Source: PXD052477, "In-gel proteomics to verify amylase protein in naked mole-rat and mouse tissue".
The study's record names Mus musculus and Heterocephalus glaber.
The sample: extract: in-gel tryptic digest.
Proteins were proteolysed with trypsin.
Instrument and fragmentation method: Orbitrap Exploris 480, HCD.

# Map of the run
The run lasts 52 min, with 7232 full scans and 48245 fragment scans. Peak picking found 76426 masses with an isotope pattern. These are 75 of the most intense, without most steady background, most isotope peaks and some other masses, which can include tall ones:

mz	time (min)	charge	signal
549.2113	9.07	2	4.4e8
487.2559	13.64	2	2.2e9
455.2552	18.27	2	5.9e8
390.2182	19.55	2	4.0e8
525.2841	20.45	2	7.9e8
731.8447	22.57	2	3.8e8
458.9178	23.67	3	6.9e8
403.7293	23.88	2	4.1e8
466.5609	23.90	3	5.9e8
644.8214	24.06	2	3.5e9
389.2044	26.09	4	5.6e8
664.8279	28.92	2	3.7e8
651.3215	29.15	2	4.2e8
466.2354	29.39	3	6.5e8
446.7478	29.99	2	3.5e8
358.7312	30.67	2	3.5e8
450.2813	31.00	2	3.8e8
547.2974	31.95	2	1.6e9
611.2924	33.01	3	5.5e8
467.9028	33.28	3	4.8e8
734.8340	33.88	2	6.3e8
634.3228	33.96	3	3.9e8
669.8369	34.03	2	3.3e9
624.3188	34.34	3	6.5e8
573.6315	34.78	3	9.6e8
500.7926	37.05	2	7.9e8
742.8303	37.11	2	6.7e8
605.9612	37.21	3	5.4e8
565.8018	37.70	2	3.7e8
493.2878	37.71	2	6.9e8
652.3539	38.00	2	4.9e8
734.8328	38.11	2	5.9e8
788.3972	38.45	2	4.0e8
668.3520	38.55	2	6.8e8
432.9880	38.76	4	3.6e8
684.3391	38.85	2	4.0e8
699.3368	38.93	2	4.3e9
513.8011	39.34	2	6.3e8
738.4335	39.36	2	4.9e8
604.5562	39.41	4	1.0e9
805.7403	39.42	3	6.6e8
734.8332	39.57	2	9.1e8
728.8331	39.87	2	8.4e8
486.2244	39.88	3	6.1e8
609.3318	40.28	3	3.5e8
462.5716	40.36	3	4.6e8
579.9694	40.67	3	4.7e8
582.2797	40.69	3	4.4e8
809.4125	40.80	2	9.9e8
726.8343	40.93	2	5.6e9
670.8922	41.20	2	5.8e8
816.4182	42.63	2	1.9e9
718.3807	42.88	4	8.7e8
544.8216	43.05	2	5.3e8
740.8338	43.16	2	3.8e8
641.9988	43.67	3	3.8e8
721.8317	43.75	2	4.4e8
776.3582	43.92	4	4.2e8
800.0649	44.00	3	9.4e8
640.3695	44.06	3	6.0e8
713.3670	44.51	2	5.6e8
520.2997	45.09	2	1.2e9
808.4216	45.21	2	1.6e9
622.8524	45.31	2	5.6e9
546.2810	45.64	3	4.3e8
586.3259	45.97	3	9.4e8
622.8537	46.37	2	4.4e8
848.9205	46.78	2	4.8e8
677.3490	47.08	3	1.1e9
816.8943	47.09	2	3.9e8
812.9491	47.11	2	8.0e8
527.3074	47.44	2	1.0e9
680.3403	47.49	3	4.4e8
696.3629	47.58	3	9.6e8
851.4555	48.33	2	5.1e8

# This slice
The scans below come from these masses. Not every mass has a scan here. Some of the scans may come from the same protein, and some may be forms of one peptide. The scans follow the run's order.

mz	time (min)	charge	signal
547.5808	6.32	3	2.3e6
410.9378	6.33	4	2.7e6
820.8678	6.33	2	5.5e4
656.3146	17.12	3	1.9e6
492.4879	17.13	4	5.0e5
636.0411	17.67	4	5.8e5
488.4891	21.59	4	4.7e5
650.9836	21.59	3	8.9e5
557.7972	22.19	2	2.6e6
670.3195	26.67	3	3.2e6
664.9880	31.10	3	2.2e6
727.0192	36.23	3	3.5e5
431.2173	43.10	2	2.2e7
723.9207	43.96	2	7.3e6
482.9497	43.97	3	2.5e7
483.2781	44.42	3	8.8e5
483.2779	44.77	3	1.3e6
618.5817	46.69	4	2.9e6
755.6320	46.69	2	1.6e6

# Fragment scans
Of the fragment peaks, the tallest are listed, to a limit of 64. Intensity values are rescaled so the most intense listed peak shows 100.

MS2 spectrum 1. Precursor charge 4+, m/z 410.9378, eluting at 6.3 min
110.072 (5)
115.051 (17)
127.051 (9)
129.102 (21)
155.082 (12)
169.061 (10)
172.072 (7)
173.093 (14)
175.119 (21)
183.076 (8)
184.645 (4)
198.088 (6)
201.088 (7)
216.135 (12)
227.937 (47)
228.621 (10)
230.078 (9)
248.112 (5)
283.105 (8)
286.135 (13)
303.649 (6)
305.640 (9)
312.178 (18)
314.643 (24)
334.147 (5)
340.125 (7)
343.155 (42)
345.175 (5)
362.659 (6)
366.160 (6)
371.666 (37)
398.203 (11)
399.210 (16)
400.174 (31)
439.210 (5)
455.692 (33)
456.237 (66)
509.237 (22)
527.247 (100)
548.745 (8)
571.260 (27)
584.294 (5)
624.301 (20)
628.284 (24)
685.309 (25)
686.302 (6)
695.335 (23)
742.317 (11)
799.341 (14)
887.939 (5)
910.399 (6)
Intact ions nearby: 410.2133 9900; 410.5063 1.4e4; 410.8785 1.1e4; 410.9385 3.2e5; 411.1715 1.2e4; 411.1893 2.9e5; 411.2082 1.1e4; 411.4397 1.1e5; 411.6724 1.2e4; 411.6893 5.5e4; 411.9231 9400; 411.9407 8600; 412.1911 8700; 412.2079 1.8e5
Candidates, best first:
1. EASKEPAEGGGGDGSHR	high, 99%
Annotated peaks:
| m/z | ion |
|---|---|
| 527.247 | b5-H2O |
| 456.237 | y4 |
| 343.155 | y7++ |
| 371.666 | y8++ |
| 455.692 | y10-H2O++ |
| 400.174 | y9++ |
| 571.260 | y5 |
| 685.309 | y7 |
| 314.643 | y6++ |
| 628.284 | y6 |
| 695.335 | b7-H2O |
| 175.119 | y1 |
| 624.301 | b6-H2O |
| 312.178 | y2 |
| 115.051 | internal-GG |
| 399.210 | y3 |
| 173.093 | a2 |
| 799.341 | y9 |
| 286.135 | y5++ |
| 216.135 | internal-SK |
| 742.317 | y8 |
| 398.203 | b4-H2O |
| 228.621 | y4++ |
| 305.640 | y6-H2O++ |
| 230.078 | internal-GGD |
| 548.745 | y12++ |
| 183.076 | b2-H2O |
| 201.088 | b2 |
| 172.072 | internal-GGG |
| 362.659 | y8-H2O++ |
| 366.160 | y12+++ |
| 334.147 | y7-H2O++ |
| 248.112 | y8+++ |
| 345.175 | internal-SKE |
| 439.210 | y4-NH3 |
| 110.072 | H immonium |

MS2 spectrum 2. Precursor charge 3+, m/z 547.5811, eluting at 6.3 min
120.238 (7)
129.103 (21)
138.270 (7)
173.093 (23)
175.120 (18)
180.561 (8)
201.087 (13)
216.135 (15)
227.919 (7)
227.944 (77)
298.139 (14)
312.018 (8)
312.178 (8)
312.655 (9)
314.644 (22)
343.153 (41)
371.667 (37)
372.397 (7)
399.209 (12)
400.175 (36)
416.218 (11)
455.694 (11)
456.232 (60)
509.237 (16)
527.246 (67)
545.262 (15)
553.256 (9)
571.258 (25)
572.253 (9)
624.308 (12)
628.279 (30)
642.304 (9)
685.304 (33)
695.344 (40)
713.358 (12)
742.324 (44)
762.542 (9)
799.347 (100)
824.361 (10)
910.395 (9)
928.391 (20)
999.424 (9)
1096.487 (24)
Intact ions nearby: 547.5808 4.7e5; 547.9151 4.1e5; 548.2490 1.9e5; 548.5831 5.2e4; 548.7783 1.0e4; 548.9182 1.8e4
The same neutral mass as scan 1, in a different charge state and at about the same time. The peaks in common include scan 1's y6, y6++, y7, y7++, y8, y8++, y9 and y9++.
Candidates, best first:
1. EASKEPAEGGGGDGSHR	high, 99%
Annotated peaks:
| m/z | ion |
|---|---|
| 799.347 | y9 |
| 527.246 | b5-H2O |
| 456.232 | y4 |
| 742.324 | y8 |
| 343.153 | y7++ |
| 695.344 | b7-H2O |
| 371.667 | y8++ |
| 400.175 | y9++ |
| 685.304 | y7 |
| 628.279 | y6 |
| 571.258 | y5 |
| 1096.487 | y12 |
| 173.093 | a2 |
| 314.644 | y6++ |
| 928.391 | y10 |
| 175.120 | y1 |
| 545.262 | b5 |
| 216.135 | internal-SK |
| 298.139 | internal-EPA |
| 201.087 | b2 |
| 399.209 | y3 |
| 624.308 | b6-H2O |
| 713.358 | b7 |
| 455.694 | y10-H2O++ |
| 416.218 | b4 |
| 553.256 | y5-H2O |
| 999.424 | y11 |
| 312.655 | b6-H2O++ |
| 642.304 | b6 |
| 312.178 | y2 |

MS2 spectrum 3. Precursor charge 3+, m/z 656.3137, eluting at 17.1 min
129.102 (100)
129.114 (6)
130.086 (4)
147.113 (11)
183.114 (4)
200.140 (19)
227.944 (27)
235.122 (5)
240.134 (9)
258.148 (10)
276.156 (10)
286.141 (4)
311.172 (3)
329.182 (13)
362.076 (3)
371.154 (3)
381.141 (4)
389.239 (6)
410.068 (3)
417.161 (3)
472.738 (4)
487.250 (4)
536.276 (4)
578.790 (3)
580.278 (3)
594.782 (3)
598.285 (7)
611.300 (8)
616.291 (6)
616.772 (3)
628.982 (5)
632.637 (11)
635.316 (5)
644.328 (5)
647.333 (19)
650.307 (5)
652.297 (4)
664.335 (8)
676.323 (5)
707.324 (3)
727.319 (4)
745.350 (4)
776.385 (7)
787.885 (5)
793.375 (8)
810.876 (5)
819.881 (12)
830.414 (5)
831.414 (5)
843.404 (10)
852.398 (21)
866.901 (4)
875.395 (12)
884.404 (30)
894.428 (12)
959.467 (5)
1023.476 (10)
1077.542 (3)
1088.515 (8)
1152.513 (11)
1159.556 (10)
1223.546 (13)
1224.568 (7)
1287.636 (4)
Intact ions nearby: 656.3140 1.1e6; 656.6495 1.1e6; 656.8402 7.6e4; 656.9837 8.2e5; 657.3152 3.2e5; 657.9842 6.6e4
Candidates, best first:
1. AKEGTEKAEETEQM[Oxidation]IEK	high, 99%
Annotated peaks:
| m/z | ion |
|---|---|
| 129.102 | y1-H2O |
| 884.404 | y15++ |
| 852.398 | y15-CH4SO++ |
| 200.140 | b2 |
| 1223.546 | y10 |
| 329.182 | b3 |
| 894.428 | y7 |
| 819.881 | y14++ |
| 875.395 | y15-H2O++ |
| 1152.513 | y9 |
| 632.637 | y16+++ |
| 147.113 | y1 |
| 1159.556 | y10-CH4SO |
| 258.148 | y2-H2O |
| 1023.476 | y8 |
| 276.156 | y2 |
| 664.335 | y5 |
| 793.375 | y6 |
| 1088.515 | y9-CH4SO |
| 598.285 | b6-H2O |
| 389.239 | y3 |
| 616.291 | b6 |
| 787.885 | y14-CH4SO++ |
| 650.307 | prec-H2O+++ |
| 676.323 | y11++ |
| 235.122 | b5-H2O++ |
| 810.876 | y14-H2O++ |
| 644.328 | y11-CH4SO++ |
| 959.467 | y8-CH4SO |
| 183.114 | b2-NH3 |
| 130.086 | y1-NH3 |
| 652.297 | b12++ |
| 536.276 | y4 |
| 1287.636 | y11-CH4SO |
| 487.250 | b5 |
| 472.738 | b9++ |
| 707.324 | b13-H2O++ |
| 311.172 | b3-H2O |
| 417.161 | internal-EGTE |

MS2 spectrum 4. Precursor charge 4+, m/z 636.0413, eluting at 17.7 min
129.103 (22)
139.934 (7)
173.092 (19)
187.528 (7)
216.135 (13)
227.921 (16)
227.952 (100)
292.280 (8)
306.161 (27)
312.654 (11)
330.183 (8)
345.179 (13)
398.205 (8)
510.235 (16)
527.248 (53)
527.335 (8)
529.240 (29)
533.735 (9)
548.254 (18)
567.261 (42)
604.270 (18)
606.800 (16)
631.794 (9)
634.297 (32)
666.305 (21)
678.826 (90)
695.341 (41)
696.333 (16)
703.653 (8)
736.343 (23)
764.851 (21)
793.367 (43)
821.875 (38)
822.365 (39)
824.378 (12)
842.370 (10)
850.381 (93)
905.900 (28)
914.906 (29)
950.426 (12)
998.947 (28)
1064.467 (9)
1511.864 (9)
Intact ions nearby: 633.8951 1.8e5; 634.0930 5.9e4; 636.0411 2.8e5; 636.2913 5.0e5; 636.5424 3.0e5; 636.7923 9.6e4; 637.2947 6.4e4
Against scan 1, this peptide measures about 900.41 Da heavier. Moved by the same mass, divided by the ion's charge: scan 1's y4++ to 678.826 (y12++ here), y5++ to 736.343 (y13++ here), y6++ to 764.851 (y14++ here), y7++ to 793.367 (y15++ here), y8++ to 821.875 (y16++ here).
Candidates, best first:
1. EASKEPAEGGGGDGSHRLGDAQEMR	high, 99%
Annotated peaks:
| m/z | ion |
|---|---|
| 850.381 | y17++ |
| 678.826 | y12++ |
| 527.248 | b5-H2O |
| 793.367 | y15++ |
| 567.261 | y17+++ |
| 695.341 | b7-H2O |
| 821.875 | y16++ |
| 634.297 | y5 |
| 529.240 | y15+++ |
| 914.906 | y18++ |
| 998.947 | y20++ |
| 905.900 | y18-H2O++ |
| 306.161 | y2 |
| 736.343 | y13++ |
| 764.851 | y14++ |
| 666.305 | y20+++ |
| 173.092 | a2 |
| 548.254 | y16+++ |
| 696.333 | b7-NH3 |
| 606.800 | y10++ |
| 510.235 | y14+++ |
| 345.179 | internal-SKE |
| 216.135 | internal-SK |
| 824.378 | b8-H2O |
| 950.426 | y19++ |
| 312.654 | b6-H2O++ |
| 631.794 | prec-NH3++++ |
| 398.205 | b4-H2O |

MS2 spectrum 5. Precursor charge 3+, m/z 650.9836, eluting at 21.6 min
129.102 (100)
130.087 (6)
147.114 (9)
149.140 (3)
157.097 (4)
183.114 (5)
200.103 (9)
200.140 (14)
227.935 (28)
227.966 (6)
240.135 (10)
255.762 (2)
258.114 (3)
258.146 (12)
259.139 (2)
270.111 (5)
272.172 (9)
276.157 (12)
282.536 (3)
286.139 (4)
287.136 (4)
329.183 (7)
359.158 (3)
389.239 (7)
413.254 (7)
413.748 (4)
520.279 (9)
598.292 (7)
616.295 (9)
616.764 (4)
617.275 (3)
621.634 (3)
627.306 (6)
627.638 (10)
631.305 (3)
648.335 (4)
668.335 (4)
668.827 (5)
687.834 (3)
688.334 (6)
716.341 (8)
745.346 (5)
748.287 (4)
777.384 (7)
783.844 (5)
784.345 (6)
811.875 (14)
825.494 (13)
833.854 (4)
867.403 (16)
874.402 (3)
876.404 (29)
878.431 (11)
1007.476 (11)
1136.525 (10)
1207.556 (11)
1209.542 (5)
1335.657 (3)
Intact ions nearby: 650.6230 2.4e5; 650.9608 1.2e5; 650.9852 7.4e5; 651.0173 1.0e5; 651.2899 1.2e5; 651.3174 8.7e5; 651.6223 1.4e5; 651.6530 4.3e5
Compared with scan 3, this peptide measures about 15.99 Da lighter. The peaks in common include scan 3's b2, b3, b6, y1, y2 and y3. Moved by the same mass: that scan's y4 to 520.279, y5 to 648.335, y6 to 777.384, y7 to 878.431, y8 to 1007.476.
Candidates, best first:
1. AKEGTEKAEETEQMIEK	high, 99%
Annotated peaks:
| m/z | ion |
|---|---|
| 129.102 | y1-H2O |
| 876.404 | y15++ |
| 867.403 | y15-H2O++ |
| 200.140 | b2 |
| 811.875 | y14++ |
| 276.157 | y2 |
| 258.146 | y2-H2O |
| 1207.556 | y10 |
| 878.431 | y7 |
| 1007.476 | y8 |
| 1136.525 | y9 |
| 627.638 | y16+++ isotope |
| 147.114 | y1 |
| 616.295 | b6 |
| 520.279 | y4 |
| 716.341 | b13++ |
| 329.183 | b3 |
| 389.239 | y3 |
| 598.292 | b6-H2O |
| 777.384 | y6 |
| 130.087 | y1-NH3 |
| 627.306 | y16+++ |
| 183.114 | b2-NH3 |
| 648.335 | y5 |
| 668.335 | y11++ |
| 1335.657 | y11 |
| 631.305 | y5-NH3 |
| 359.158 | internal-TEQ |

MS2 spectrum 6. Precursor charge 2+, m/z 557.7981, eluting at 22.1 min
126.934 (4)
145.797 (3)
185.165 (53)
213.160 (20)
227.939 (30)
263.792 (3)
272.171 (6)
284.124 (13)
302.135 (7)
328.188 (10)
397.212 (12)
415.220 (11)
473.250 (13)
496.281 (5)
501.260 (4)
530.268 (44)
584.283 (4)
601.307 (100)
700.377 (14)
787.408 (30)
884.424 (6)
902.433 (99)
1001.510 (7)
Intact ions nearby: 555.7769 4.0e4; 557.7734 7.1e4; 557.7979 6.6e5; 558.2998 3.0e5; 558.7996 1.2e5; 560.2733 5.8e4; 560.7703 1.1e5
Candidates, best first:
1. LVDSVAGGPGSR	high, 99%
Annotated peaks:
| m/z | ion |
|---|---|
| 601.307 | y7 |
| 902.433 | y10 |
| 185.165 | a2 |
| 530.268 | y6 |
| 787.408 | y9 |
| 213.160 | b2 |
| 700.377 | y8 |
| 284.124 | internal-VDS-H2O |
| 473.250 | y5 |
| 397.212 | b4-H2O |
| 415.220 | b4 |
| 328.188 | b3 |
| 1001.510 | y11 |
| 302.135 | internal-VDS |
| 884.424 | y10-H2O |
| 496.281 | b5-H2O |
| 584.283 | y7-NH3 |
| 501.260 | y11++ |

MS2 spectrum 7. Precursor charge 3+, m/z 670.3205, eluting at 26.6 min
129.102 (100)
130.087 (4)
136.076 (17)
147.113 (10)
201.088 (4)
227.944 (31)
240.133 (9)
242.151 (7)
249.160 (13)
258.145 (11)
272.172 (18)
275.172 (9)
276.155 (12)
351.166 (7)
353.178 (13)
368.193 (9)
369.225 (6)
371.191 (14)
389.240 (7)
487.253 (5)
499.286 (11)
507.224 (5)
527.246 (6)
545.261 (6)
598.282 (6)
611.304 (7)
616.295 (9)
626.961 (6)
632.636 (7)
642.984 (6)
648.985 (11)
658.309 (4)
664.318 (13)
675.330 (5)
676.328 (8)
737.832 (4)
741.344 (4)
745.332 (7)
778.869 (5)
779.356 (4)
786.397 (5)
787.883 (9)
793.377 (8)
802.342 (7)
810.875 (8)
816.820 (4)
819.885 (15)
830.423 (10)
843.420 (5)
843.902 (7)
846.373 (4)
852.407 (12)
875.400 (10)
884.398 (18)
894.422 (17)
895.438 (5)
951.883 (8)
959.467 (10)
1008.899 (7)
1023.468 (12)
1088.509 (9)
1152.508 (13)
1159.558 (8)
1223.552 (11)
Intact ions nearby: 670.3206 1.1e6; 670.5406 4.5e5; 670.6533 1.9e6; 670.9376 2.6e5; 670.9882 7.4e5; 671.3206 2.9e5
Compared with scan 3, this peptide measures about 42.02 Da heavier. Recurring here: scan 3's y7, y8, y9, y10, y11++, y14++, y15++ and y16+++. Moved by the same mass: that scan's b6 to 658.309.
Candidates, best first:
1. [Acetyl]-AKEGTEKAEETEQM[Oxidation]IEK	high, 99%
Annotated peaks:
| m/z | ion |
|---|---|
| 129.102 | y1-H2O |
| 884.398 | y15++ |
| 894.422 | y7 |
| 819.885 | y14++ |
| 371.191 | b3 |
| 353.178 | b3-H2O |
| 664.318 | prec-H2O+++ |
| 1152.508 | y9 |
| 276.155 | y2 |
| 1023.468 | y8 |
| 852.407 | y15-CH4SO++ |
| 648.985 | prec-CH4SO+++ |
| 258.145 | y2-H2O |
| 1223.552 | y10 |
| 147.113 | y1 |
| 830.423 | y7-CH4SO |
| 875.400 | y15-H2O++ |
| 959.467 | y8-CH4SO |
| 787.883 | y14-CH4SO++ |
| 1088.509 | y9-CH4SO |
| 810.875 | y14-H2O++ |
| 793.377 | y6 |
| 676.328 | y11++ |
| 389.240 | y3 |
| 632.636 | y16+++ |
| 802.342 | b14-NH3++ |
| 242.151 | b2 |
| 786.397 | b7 |
| 130.087 | y1-NH3 |
| 658.309 | b6 |

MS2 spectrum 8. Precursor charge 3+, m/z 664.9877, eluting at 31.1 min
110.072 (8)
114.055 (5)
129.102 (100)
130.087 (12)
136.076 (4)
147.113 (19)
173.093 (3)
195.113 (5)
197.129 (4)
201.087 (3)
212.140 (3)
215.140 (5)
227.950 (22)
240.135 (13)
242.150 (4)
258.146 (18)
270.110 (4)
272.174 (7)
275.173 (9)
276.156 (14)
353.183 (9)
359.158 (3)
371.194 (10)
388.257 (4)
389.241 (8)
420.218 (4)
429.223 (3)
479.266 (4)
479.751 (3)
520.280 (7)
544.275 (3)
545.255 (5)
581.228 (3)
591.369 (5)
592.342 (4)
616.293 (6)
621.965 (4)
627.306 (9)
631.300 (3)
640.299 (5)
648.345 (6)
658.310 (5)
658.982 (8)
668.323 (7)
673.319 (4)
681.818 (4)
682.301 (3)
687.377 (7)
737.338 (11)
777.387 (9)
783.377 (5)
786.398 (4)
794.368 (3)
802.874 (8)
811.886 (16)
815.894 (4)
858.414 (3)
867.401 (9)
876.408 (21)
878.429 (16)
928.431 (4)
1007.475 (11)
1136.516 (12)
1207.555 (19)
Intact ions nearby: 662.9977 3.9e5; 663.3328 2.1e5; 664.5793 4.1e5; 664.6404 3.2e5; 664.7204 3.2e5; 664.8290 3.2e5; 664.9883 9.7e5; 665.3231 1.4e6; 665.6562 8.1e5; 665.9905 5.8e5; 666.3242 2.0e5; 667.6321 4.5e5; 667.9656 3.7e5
Against scan 7, the neutral mass is about 16.00 Da lighter. The peaks in common include scan 7's b2, b3, b6, b7, y1, y2 and y3. Moved by the same mass: that scan's y6 to 777.387, y7 to 878.429, y8 to 1007.475, y9 to 1136.516, y10 to 1207.555.
Candidates, best first:
1. [Acetyl]-AKEGTEKAEETEQMIEK	high, 99%
Annotated peaks:
| m/z | ion |
|---|---|
| 129.102 | y1-H2O |
| 876.408 | y15++ |
| 147.113 | y1 |
| 1207.555 | y10 |
| 258.146 | y2-H2O |
| 811.886 | y14++ |
| 878.429 | y7 |
| 276.156 | y2 |
| 1136.516 | y9 |
| 130.087 | y1-NH3 |
| 1007.475 | y8 |
| 737.338 | b13++ |
| 371.194 | b3 |
| 777.387 | y6 |
| 353.183 | b3-H2O |
| 627.306 | y16+++ |
| 867.401 | y15-H2O++ |
| 658.982 | prec-H2O+++ |
| 389.241 | y3 |
| 668.323 | y11++ |
| 520.280 | y4 |
| 648.345 | y5 |
| 114.055 | b1 |
| 658.310 | b6 |
| 640.299 | b6-H2O |
| 783.377 | y13++ |
| 786.398 | b7 |
| 420.218 | b8-H2O++ |
| 242.150 | b2 |
| 673.319 | b12++ |
| 201.087 | internal-AE |
| 173.093 | internal-AE-CO |
| 429.223 | b8++ |
| 359.158 | internal-TEQ |

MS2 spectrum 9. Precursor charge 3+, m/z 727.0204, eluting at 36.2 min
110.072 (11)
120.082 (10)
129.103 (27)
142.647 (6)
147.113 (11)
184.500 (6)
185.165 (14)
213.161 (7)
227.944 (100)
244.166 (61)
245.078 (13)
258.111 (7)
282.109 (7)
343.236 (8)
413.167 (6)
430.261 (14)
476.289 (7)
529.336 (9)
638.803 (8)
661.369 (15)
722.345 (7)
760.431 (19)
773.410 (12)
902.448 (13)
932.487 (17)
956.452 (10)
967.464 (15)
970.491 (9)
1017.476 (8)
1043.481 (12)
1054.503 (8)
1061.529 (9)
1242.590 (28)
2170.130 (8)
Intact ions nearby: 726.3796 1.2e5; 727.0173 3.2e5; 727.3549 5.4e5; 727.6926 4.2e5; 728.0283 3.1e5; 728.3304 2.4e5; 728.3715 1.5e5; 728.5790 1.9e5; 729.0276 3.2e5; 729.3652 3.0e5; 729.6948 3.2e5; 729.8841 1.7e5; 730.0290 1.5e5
Candidates, best first:
1. KVTFQGVGDETDEDEVSVPK	high, 99%
Annotated peaks:
| m/z | ion |
|---|---|
| 244.166 | y2 |
| 129.103 | y1-H2O |
| 760.431 | b7 |
| 932.487 | b9 |
| 661.369 | b6 |
| 245.078 | internal-DE |
| 902.448 | y8 |
| 773.410 | y7 |
| 147.113 | y1 |
| 120.082 | F immonium |
| 529.336 | y5 |
| 1061.529 | b10 |
| 343.236 | y3 |
| 1017.476 | y9 |
| 476.289 | b4 |

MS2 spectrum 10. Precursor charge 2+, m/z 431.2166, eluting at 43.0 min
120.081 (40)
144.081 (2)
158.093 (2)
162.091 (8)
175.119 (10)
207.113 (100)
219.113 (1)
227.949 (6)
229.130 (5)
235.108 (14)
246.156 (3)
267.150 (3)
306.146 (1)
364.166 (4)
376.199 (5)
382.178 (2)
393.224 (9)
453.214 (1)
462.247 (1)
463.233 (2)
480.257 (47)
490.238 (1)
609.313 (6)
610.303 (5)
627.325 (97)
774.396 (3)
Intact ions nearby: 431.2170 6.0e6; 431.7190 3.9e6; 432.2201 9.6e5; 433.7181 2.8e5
Candidates, best first:
1. SFFSFAR	high, 99%
Annotated peaks:
| m/z | ion |
|---|---|
| 207.113 | a2 |
| 627.325 | y5 |
| 480.257 | y4 |
| 120.081 | F immonium |
| 235.108 | b2 |
| 175.119 | y1 |
| 393.224 | y3 |
| 609.313 | y5-H2O |
| 610.303 | y5-NH3 |
| 229.130 | y2-NH3 |
| 376.199 | y3-NH3 |
| 364.166 | b3-H2O |
| 246.156 | y2 |
| 774.396 | y6 |
| 382.178 | b3 |
| 463.233 | y4-NH3 |
| 158.093 | y1-NH3 |
| 462.247 | y4-H2O |
| 306.146 | internal-SFA |
| 219.113 | internal-FA |
| 453.214 | internal-FSFA |

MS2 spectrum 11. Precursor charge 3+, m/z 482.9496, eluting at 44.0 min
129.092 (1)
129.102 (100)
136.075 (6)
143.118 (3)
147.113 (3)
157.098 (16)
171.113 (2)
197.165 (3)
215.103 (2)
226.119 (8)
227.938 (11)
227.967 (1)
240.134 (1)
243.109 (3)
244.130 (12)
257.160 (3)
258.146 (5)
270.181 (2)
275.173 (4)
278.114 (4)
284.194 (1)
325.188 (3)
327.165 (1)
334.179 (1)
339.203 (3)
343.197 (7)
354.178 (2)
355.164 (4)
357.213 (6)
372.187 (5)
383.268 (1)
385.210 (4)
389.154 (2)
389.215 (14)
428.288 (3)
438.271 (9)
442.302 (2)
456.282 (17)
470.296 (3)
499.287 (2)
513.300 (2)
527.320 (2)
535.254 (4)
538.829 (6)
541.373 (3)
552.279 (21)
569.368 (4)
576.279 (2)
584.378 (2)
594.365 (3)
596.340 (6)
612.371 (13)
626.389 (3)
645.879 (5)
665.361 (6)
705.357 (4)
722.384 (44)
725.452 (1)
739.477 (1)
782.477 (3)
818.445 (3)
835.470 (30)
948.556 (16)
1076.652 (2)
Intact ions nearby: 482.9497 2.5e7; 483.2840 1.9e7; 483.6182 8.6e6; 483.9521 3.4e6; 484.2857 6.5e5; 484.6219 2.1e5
Candidates, best first:
1. GVVDKLIGLYNQK	high, 99%
Annotated peaks:
| m/z | ion |
|---|---|
| 129.102 | a2 |
| 722.384 | y6 |
| 835.470 | y7 |
| 552.279 | y4 |
| 456.282 | internal-VDKL |
| 157.098 | b2 |
| 948.556 | y8 |
| 389.215 | y3 |
| 612.371 | b6 |
| 244.130 | internal-DK |
| 343.197 | internal-VDK |
| 357.213 | internal-DKL |
| 136.075 | Y immonium |
| 538.829 | y9++ |
| 665.361 | y5 |
| 596.340 | y10++ |
| 372.187 | y3-NH3 |
| 645.879 | y11++ |
| 258.146 | y2-NH3 |
| 275.173 | y2 |
| 705.357 | y6-NH3 |
| 535.254 | y4-NH3 |
| 278.114 | internal-YN |
| 147.113 | y1 |
| 818.445 | y7-NH3 |
| 143.118 | internal-IG-CO |
| 782.477 | b8 |
| 243.109 | internal-NQ |
| 470.296 | internal-DKLI |
| 257.160 | y2-H2O |
| 594.365 | b6-H2O |
| 215.103 | internal-VD |
| 499.287 | b5 |
| 1076.652 | y9 |
| 171.113 | internal-IG |
| 584.378 | a6 |
| 334.179 | internal-GLY |
| 725.452 | b7 |

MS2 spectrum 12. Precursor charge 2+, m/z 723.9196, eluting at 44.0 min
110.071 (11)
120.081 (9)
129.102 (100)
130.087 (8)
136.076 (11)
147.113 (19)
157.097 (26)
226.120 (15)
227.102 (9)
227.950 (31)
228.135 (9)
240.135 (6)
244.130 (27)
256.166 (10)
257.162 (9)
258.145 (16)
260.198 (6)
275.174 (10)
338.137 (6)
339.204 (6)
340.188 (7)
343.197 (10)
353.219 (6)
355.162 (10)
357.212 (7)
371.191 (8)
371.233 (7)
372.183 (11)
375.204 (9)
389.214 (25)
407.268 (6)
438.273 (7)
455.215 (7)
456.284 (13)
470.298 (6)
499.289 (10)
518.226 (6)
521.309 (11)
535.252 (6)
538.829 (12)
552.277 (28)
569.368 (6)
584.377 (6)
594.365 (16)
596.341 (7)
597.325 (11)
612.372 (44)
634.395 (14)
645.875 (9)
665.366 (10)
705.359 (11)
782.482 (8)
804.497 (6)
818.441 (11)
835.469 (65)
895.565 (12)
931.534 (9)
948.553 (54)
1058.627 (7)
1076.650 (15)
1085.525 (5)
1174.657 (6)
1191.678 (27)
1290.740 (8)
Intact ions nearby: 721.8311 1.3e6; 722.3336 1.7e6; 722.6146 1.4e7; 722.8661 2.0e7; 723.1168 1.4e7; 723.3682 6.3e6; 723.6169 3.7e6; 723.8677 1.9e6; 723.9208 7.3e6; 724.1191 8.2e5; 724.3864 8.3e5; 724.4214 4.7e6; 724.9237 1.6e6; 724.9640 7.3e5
The same neutral mass as scan 11, at another charge and at about the same time. Recurring here: scan 11's y4, y5, y7, y8, y9, y9++, y10++ and y11++.
Candidates, best first:
1. GVVDKLIGLYNQK	high, 99%
Annotated peaks:
| m/z | ion |
|---|---|
| 129.102 | a2 |
| 835.469 | y7 |
| 948.553 | y8 |
| 612.372 | b6 |
| 552.277 | y4 |
| 1191.678 | y10 |
| 244.130 | internal-DK |
| 157.097 | b2 |
| 389.214 | y3 |
| 147.113 | y1 |
| 258.145 | y2-NH3 |
| 594.365 | b6-H2O |
| 1076.650 | y9 |
| 456.284 | internal-VDKL |
| 895.565 | b9 |
| 538.829 | y9++ |
| 136.076 | Y immonium |
| 818.441 | y7-NH3 |
| 705.359 | y6-NH3 |
| 521.309 | b10-NH3++ |
| 499.289 | b5 |
| 343.197 | a4 |
| 256.166 | b3 |
| 275.174 | y2 |
| 665.366 | y5 |
| 257.162 | y2-H2O |
| 645.875 | y11++ |
| 931.534 | y8-NH3 |
| 1290.740 | y11 |
| 371.191 | b4 |
| 130.087 | y1-NH3 |
| 782.482 | b8 |
| 1058.627 | b10 |
| 596.341 | y10++ |
| 357.212 | internal-DKL |
| 535.252 | y4-NH3 |
| 584.377 | a6 |
| 470.298 | internal-DKLI |
| 1174.657 | y10-NH3 |

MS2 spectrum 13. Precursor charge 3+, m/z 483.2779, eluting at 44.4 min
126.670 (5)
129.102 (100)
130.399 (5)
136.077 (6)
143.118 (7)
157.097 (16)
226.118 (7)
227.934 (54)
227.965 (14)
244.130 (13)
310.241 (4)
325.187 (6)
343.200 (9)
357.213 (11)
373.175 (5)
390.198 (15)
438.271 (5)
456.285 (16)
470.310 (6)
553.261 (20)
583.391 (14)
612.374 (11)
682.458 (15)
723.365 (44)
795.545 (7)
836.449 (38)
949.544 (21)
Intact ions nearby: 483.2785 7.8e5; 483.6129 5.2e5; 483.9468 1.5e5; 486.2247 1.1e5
Relative to scan 11, this peptide measures about 0.98 Da heavier. The peaks in common include scan 11's b2 and b6. Moved by the same mass: that scan's y3 to 390.198, y4 to 553.261, y6 to 723.365, y7 to 836.449, y8 to 949.544.
Candidates, best first:
1. GVVDKLIGLYNQ[Deamidated]K	medium, 70%
2. GVVDKLIGLYN[Deamidated]QK	very low, 30%
The doubt is over which residue is modified.
Annotated peaks, taking the likeliest candidate:
| m/z | ion |
|---|---|
| 129.102 | a2 |
| 723.365 | y6 |
| 836.449 | y7 |
| 949.544 | y8 |
| 553.261 | y4 |
| 157.097 | b2 |
| 390.198 | y3 |
| 244.130 | internal-DK |
| 612.374 | b6 |
| 357.213 | internal-DKL |
| 343.200 | internal-VDK |
| 136.077 | Y immonium |
| 373.175 | y3-NH3 |

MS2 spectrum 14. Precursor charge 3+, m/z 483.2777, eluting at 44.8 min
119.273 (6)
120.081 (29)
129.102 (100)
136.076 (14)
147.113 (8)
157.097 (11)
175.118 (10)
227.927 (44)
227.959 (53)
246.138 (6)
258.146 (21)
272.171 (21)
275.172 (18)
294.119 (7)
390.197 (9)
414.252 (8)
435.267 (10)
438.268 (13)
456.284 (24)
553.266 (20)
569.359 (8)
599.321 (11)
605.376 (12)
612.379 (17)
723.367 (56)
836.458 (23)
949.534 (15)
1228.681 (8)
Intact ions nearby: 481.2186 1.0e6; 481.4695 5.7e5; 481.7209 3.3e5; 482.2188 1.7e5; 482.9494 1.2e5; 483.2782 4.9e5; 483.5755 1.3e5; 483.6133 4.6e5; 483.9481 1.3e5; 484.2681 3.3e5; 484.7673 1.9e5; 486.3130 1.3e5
Against scan 11, this peptide measures about 0.98 Da heavier. Recurring here: that scan's b2, b6, y1 and y2. Shifted by that mass: scan 11's y3 to 390.197, y4 to 553.266, y6 to 723.367, y7 to 836.458, y8 to 949.534.
Candidates, best first:
1. GVVDKLIGLYN[Deamidated]QK	high, 98%
Annotated peaks:
| m/z | ion |
|---|---|
| 129.102 | a2 |
| 723.367 | y6 |
| 456.284 | internal-VDKL |
| 836.458 | y7 |
| 258.146 | y2-NH3 |
| 553.266 | y4 |
| 275.172 | y2 |
| 612.379 | b6 |
| 949.534 | y8 |
| 136.076 | Y immonium |
| 157.097 | b2 |
| 390.197 | y3 |
| 147.113 | y1 |

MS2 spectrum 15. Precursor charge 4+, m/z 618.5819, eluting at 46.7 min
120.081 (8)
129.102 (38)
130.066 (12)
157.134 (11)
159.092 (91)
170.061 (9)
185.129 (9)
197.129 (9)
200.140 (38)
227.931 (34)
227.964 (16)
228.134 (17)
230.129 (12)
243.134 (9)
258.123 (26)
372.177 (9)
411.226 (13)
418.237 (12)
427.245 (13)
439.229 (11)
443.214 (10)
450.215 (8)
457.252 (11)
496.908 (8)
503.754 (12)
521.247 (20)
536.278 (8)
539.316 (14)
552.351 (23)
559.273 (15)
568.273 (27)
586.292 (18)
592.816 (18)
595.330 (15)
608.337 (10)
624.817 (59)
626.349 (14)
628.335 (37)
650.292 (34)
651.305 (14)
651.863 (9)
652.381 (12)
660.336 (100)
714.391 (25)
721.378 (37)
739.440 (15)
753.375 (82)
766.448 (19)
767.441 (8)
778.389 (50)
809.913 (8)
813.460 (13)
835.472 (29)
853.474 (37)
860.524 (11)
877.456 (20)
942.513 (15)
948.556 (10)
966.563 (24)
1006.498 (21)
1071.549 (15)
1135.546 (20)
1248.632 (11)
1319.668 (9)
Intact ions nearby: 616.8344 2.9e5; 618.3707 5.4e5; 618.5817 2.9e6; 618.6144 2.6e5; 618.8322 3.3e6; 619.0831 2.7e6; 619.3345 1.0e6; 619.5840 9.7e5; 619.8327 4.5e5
Candidates, best first:
1. NIKPVVDSLWALEEVKEAM[Oxidation]QR	high, 99%
Annotated peaks:
| m/z | ion |
|---|---|
| 660.336 | y11++ |
| 159.092 | W immonium |
| 753.375 | y12++ |
| 624.817 | y10++ |
| 778.389 | y6 |
| 200.140 | a2 |
| 853.474 | b8 |
| 628.335 | y11-CH4SO++ |
| 721.378 | y12-CH4SO++ |
| 650.292 | y5 |
| 835.472 | b8-H2O |
| 568.273 | y9++ |
| 258.123 | internal-WA |
| 714.391 | y6-CH4SO |
| 966.563 | b9 |
| 552.351 | b5 |
| 1006.498 | y8 |
| 877.456 | y7 |
| 1135.546 | y9 |
| 521.247 | y4 |
| 766.448 | b7 |
| 592.816 | y10-CH4SO++ |
| 586.292 | y5-CH4SO |
| 228.134 | b2 |
| 559.273 | y9-H2O++ |
| 1071.549 | y9-CH4SO |
| 813.460 | y7-CH4SO |
| 427.245 | b8++ |
| 411.226 | internal-PVVD |
| 503.754 | y8++ |
| 418.237 | b8-H2O++ |
| 230.129 | internal-WA-CO |
| 157.134 | internal-AL-CO |
| 1248.632 | y10 |
| 439.229 | y7++ |
| 457.252 | y4-CH4SO |
| 443.214 | internal-ALEE |
| 948.556 | b9-H2O |
| 243.134 | internal-LE |
| 197.129 | internal-PV |
| 372.177 | internal-LEE |
| 185.129 | internal-AL |
| 1319.668 | y11 |
| 536.278 | y9-CH4SO++ |
| 450.215 | y3 |
| 809.913 | y13++ |

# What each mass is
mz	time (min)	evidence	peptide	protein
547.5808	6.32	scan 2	EASKEPAEGGGGDGSHR	VAT1L
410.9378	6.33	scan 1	EASKEPAEGGGGDGSHR	VAT1L
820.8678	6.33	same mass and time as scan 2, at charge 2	EASKEPAEGGGGDGSHR	VAT1L
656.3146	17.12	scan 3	AKEGTEKAEETEQM[Oxidation]IEK	VAT1L
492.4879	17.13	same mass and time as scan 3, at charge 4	AKEGTEKAEETEQM[Oxidation]IEK	VAT1L
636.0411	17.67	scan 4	EASKEPAEGGGGDGSHRLGDAQEMR	VAT1L
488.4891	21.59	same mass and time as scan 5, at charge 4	AKEGTEKAEETEQMIEK	VAT1L
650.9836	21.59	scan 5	AKEGTEKAEETEQMIEK	VAT1L
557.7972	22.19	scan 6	LVDSVAGGPGSR	Cd2bp2
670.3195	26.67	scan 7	[Acetyl]-AKEGTEKAEETEQM[Oxidation]IEK	VAT1L
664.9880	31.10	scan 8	[Acetyl]-AKEGTEKAEETEQMIEK	VAT1L
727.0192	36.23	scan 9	KVTFQGVGDETDEDEVSVPK	Cd2bp2
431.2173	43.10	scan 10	SFFSFAR	VAT1L
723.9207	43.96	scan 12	GVVDKLIGLYNQK	VAT1L
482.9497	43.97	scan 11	GVVDKLIGLYNQK	VAT1L
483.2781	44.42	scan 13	GVVDKLIGLYNQ[Deamidated]K (site uncertain)	VAT1L
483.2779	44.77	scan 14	GVVDKLIGLYN[Deamidated]QK	VAT1L
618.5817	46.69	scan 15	NIKPVVDSLWALEEVKEAM[Oxidation]QR	VAT1L
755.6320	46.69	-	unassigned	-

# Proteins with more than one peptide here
- Scans 1, 2, 3, 4, 5, 7, 8, 10, 11, 12, 13, 14 and 15: 6 peptides of Synaptic vesicle membrane protein VAT-1 homolog-like (VAT1L, A0A0N8ESL4, Heterocephalus glaber). These scans cover residues 2-43, 287-293 and 333-366 of its 419 residues.
- Scans 6 and 9: 2 peptides of CD2 antigen cytoplasmic tail-binding protein 2 (Cd2bp2, G5BYM1, Heterocephalus glaber). These scans cover residues 5-24 and 27-38 of its 339 residues.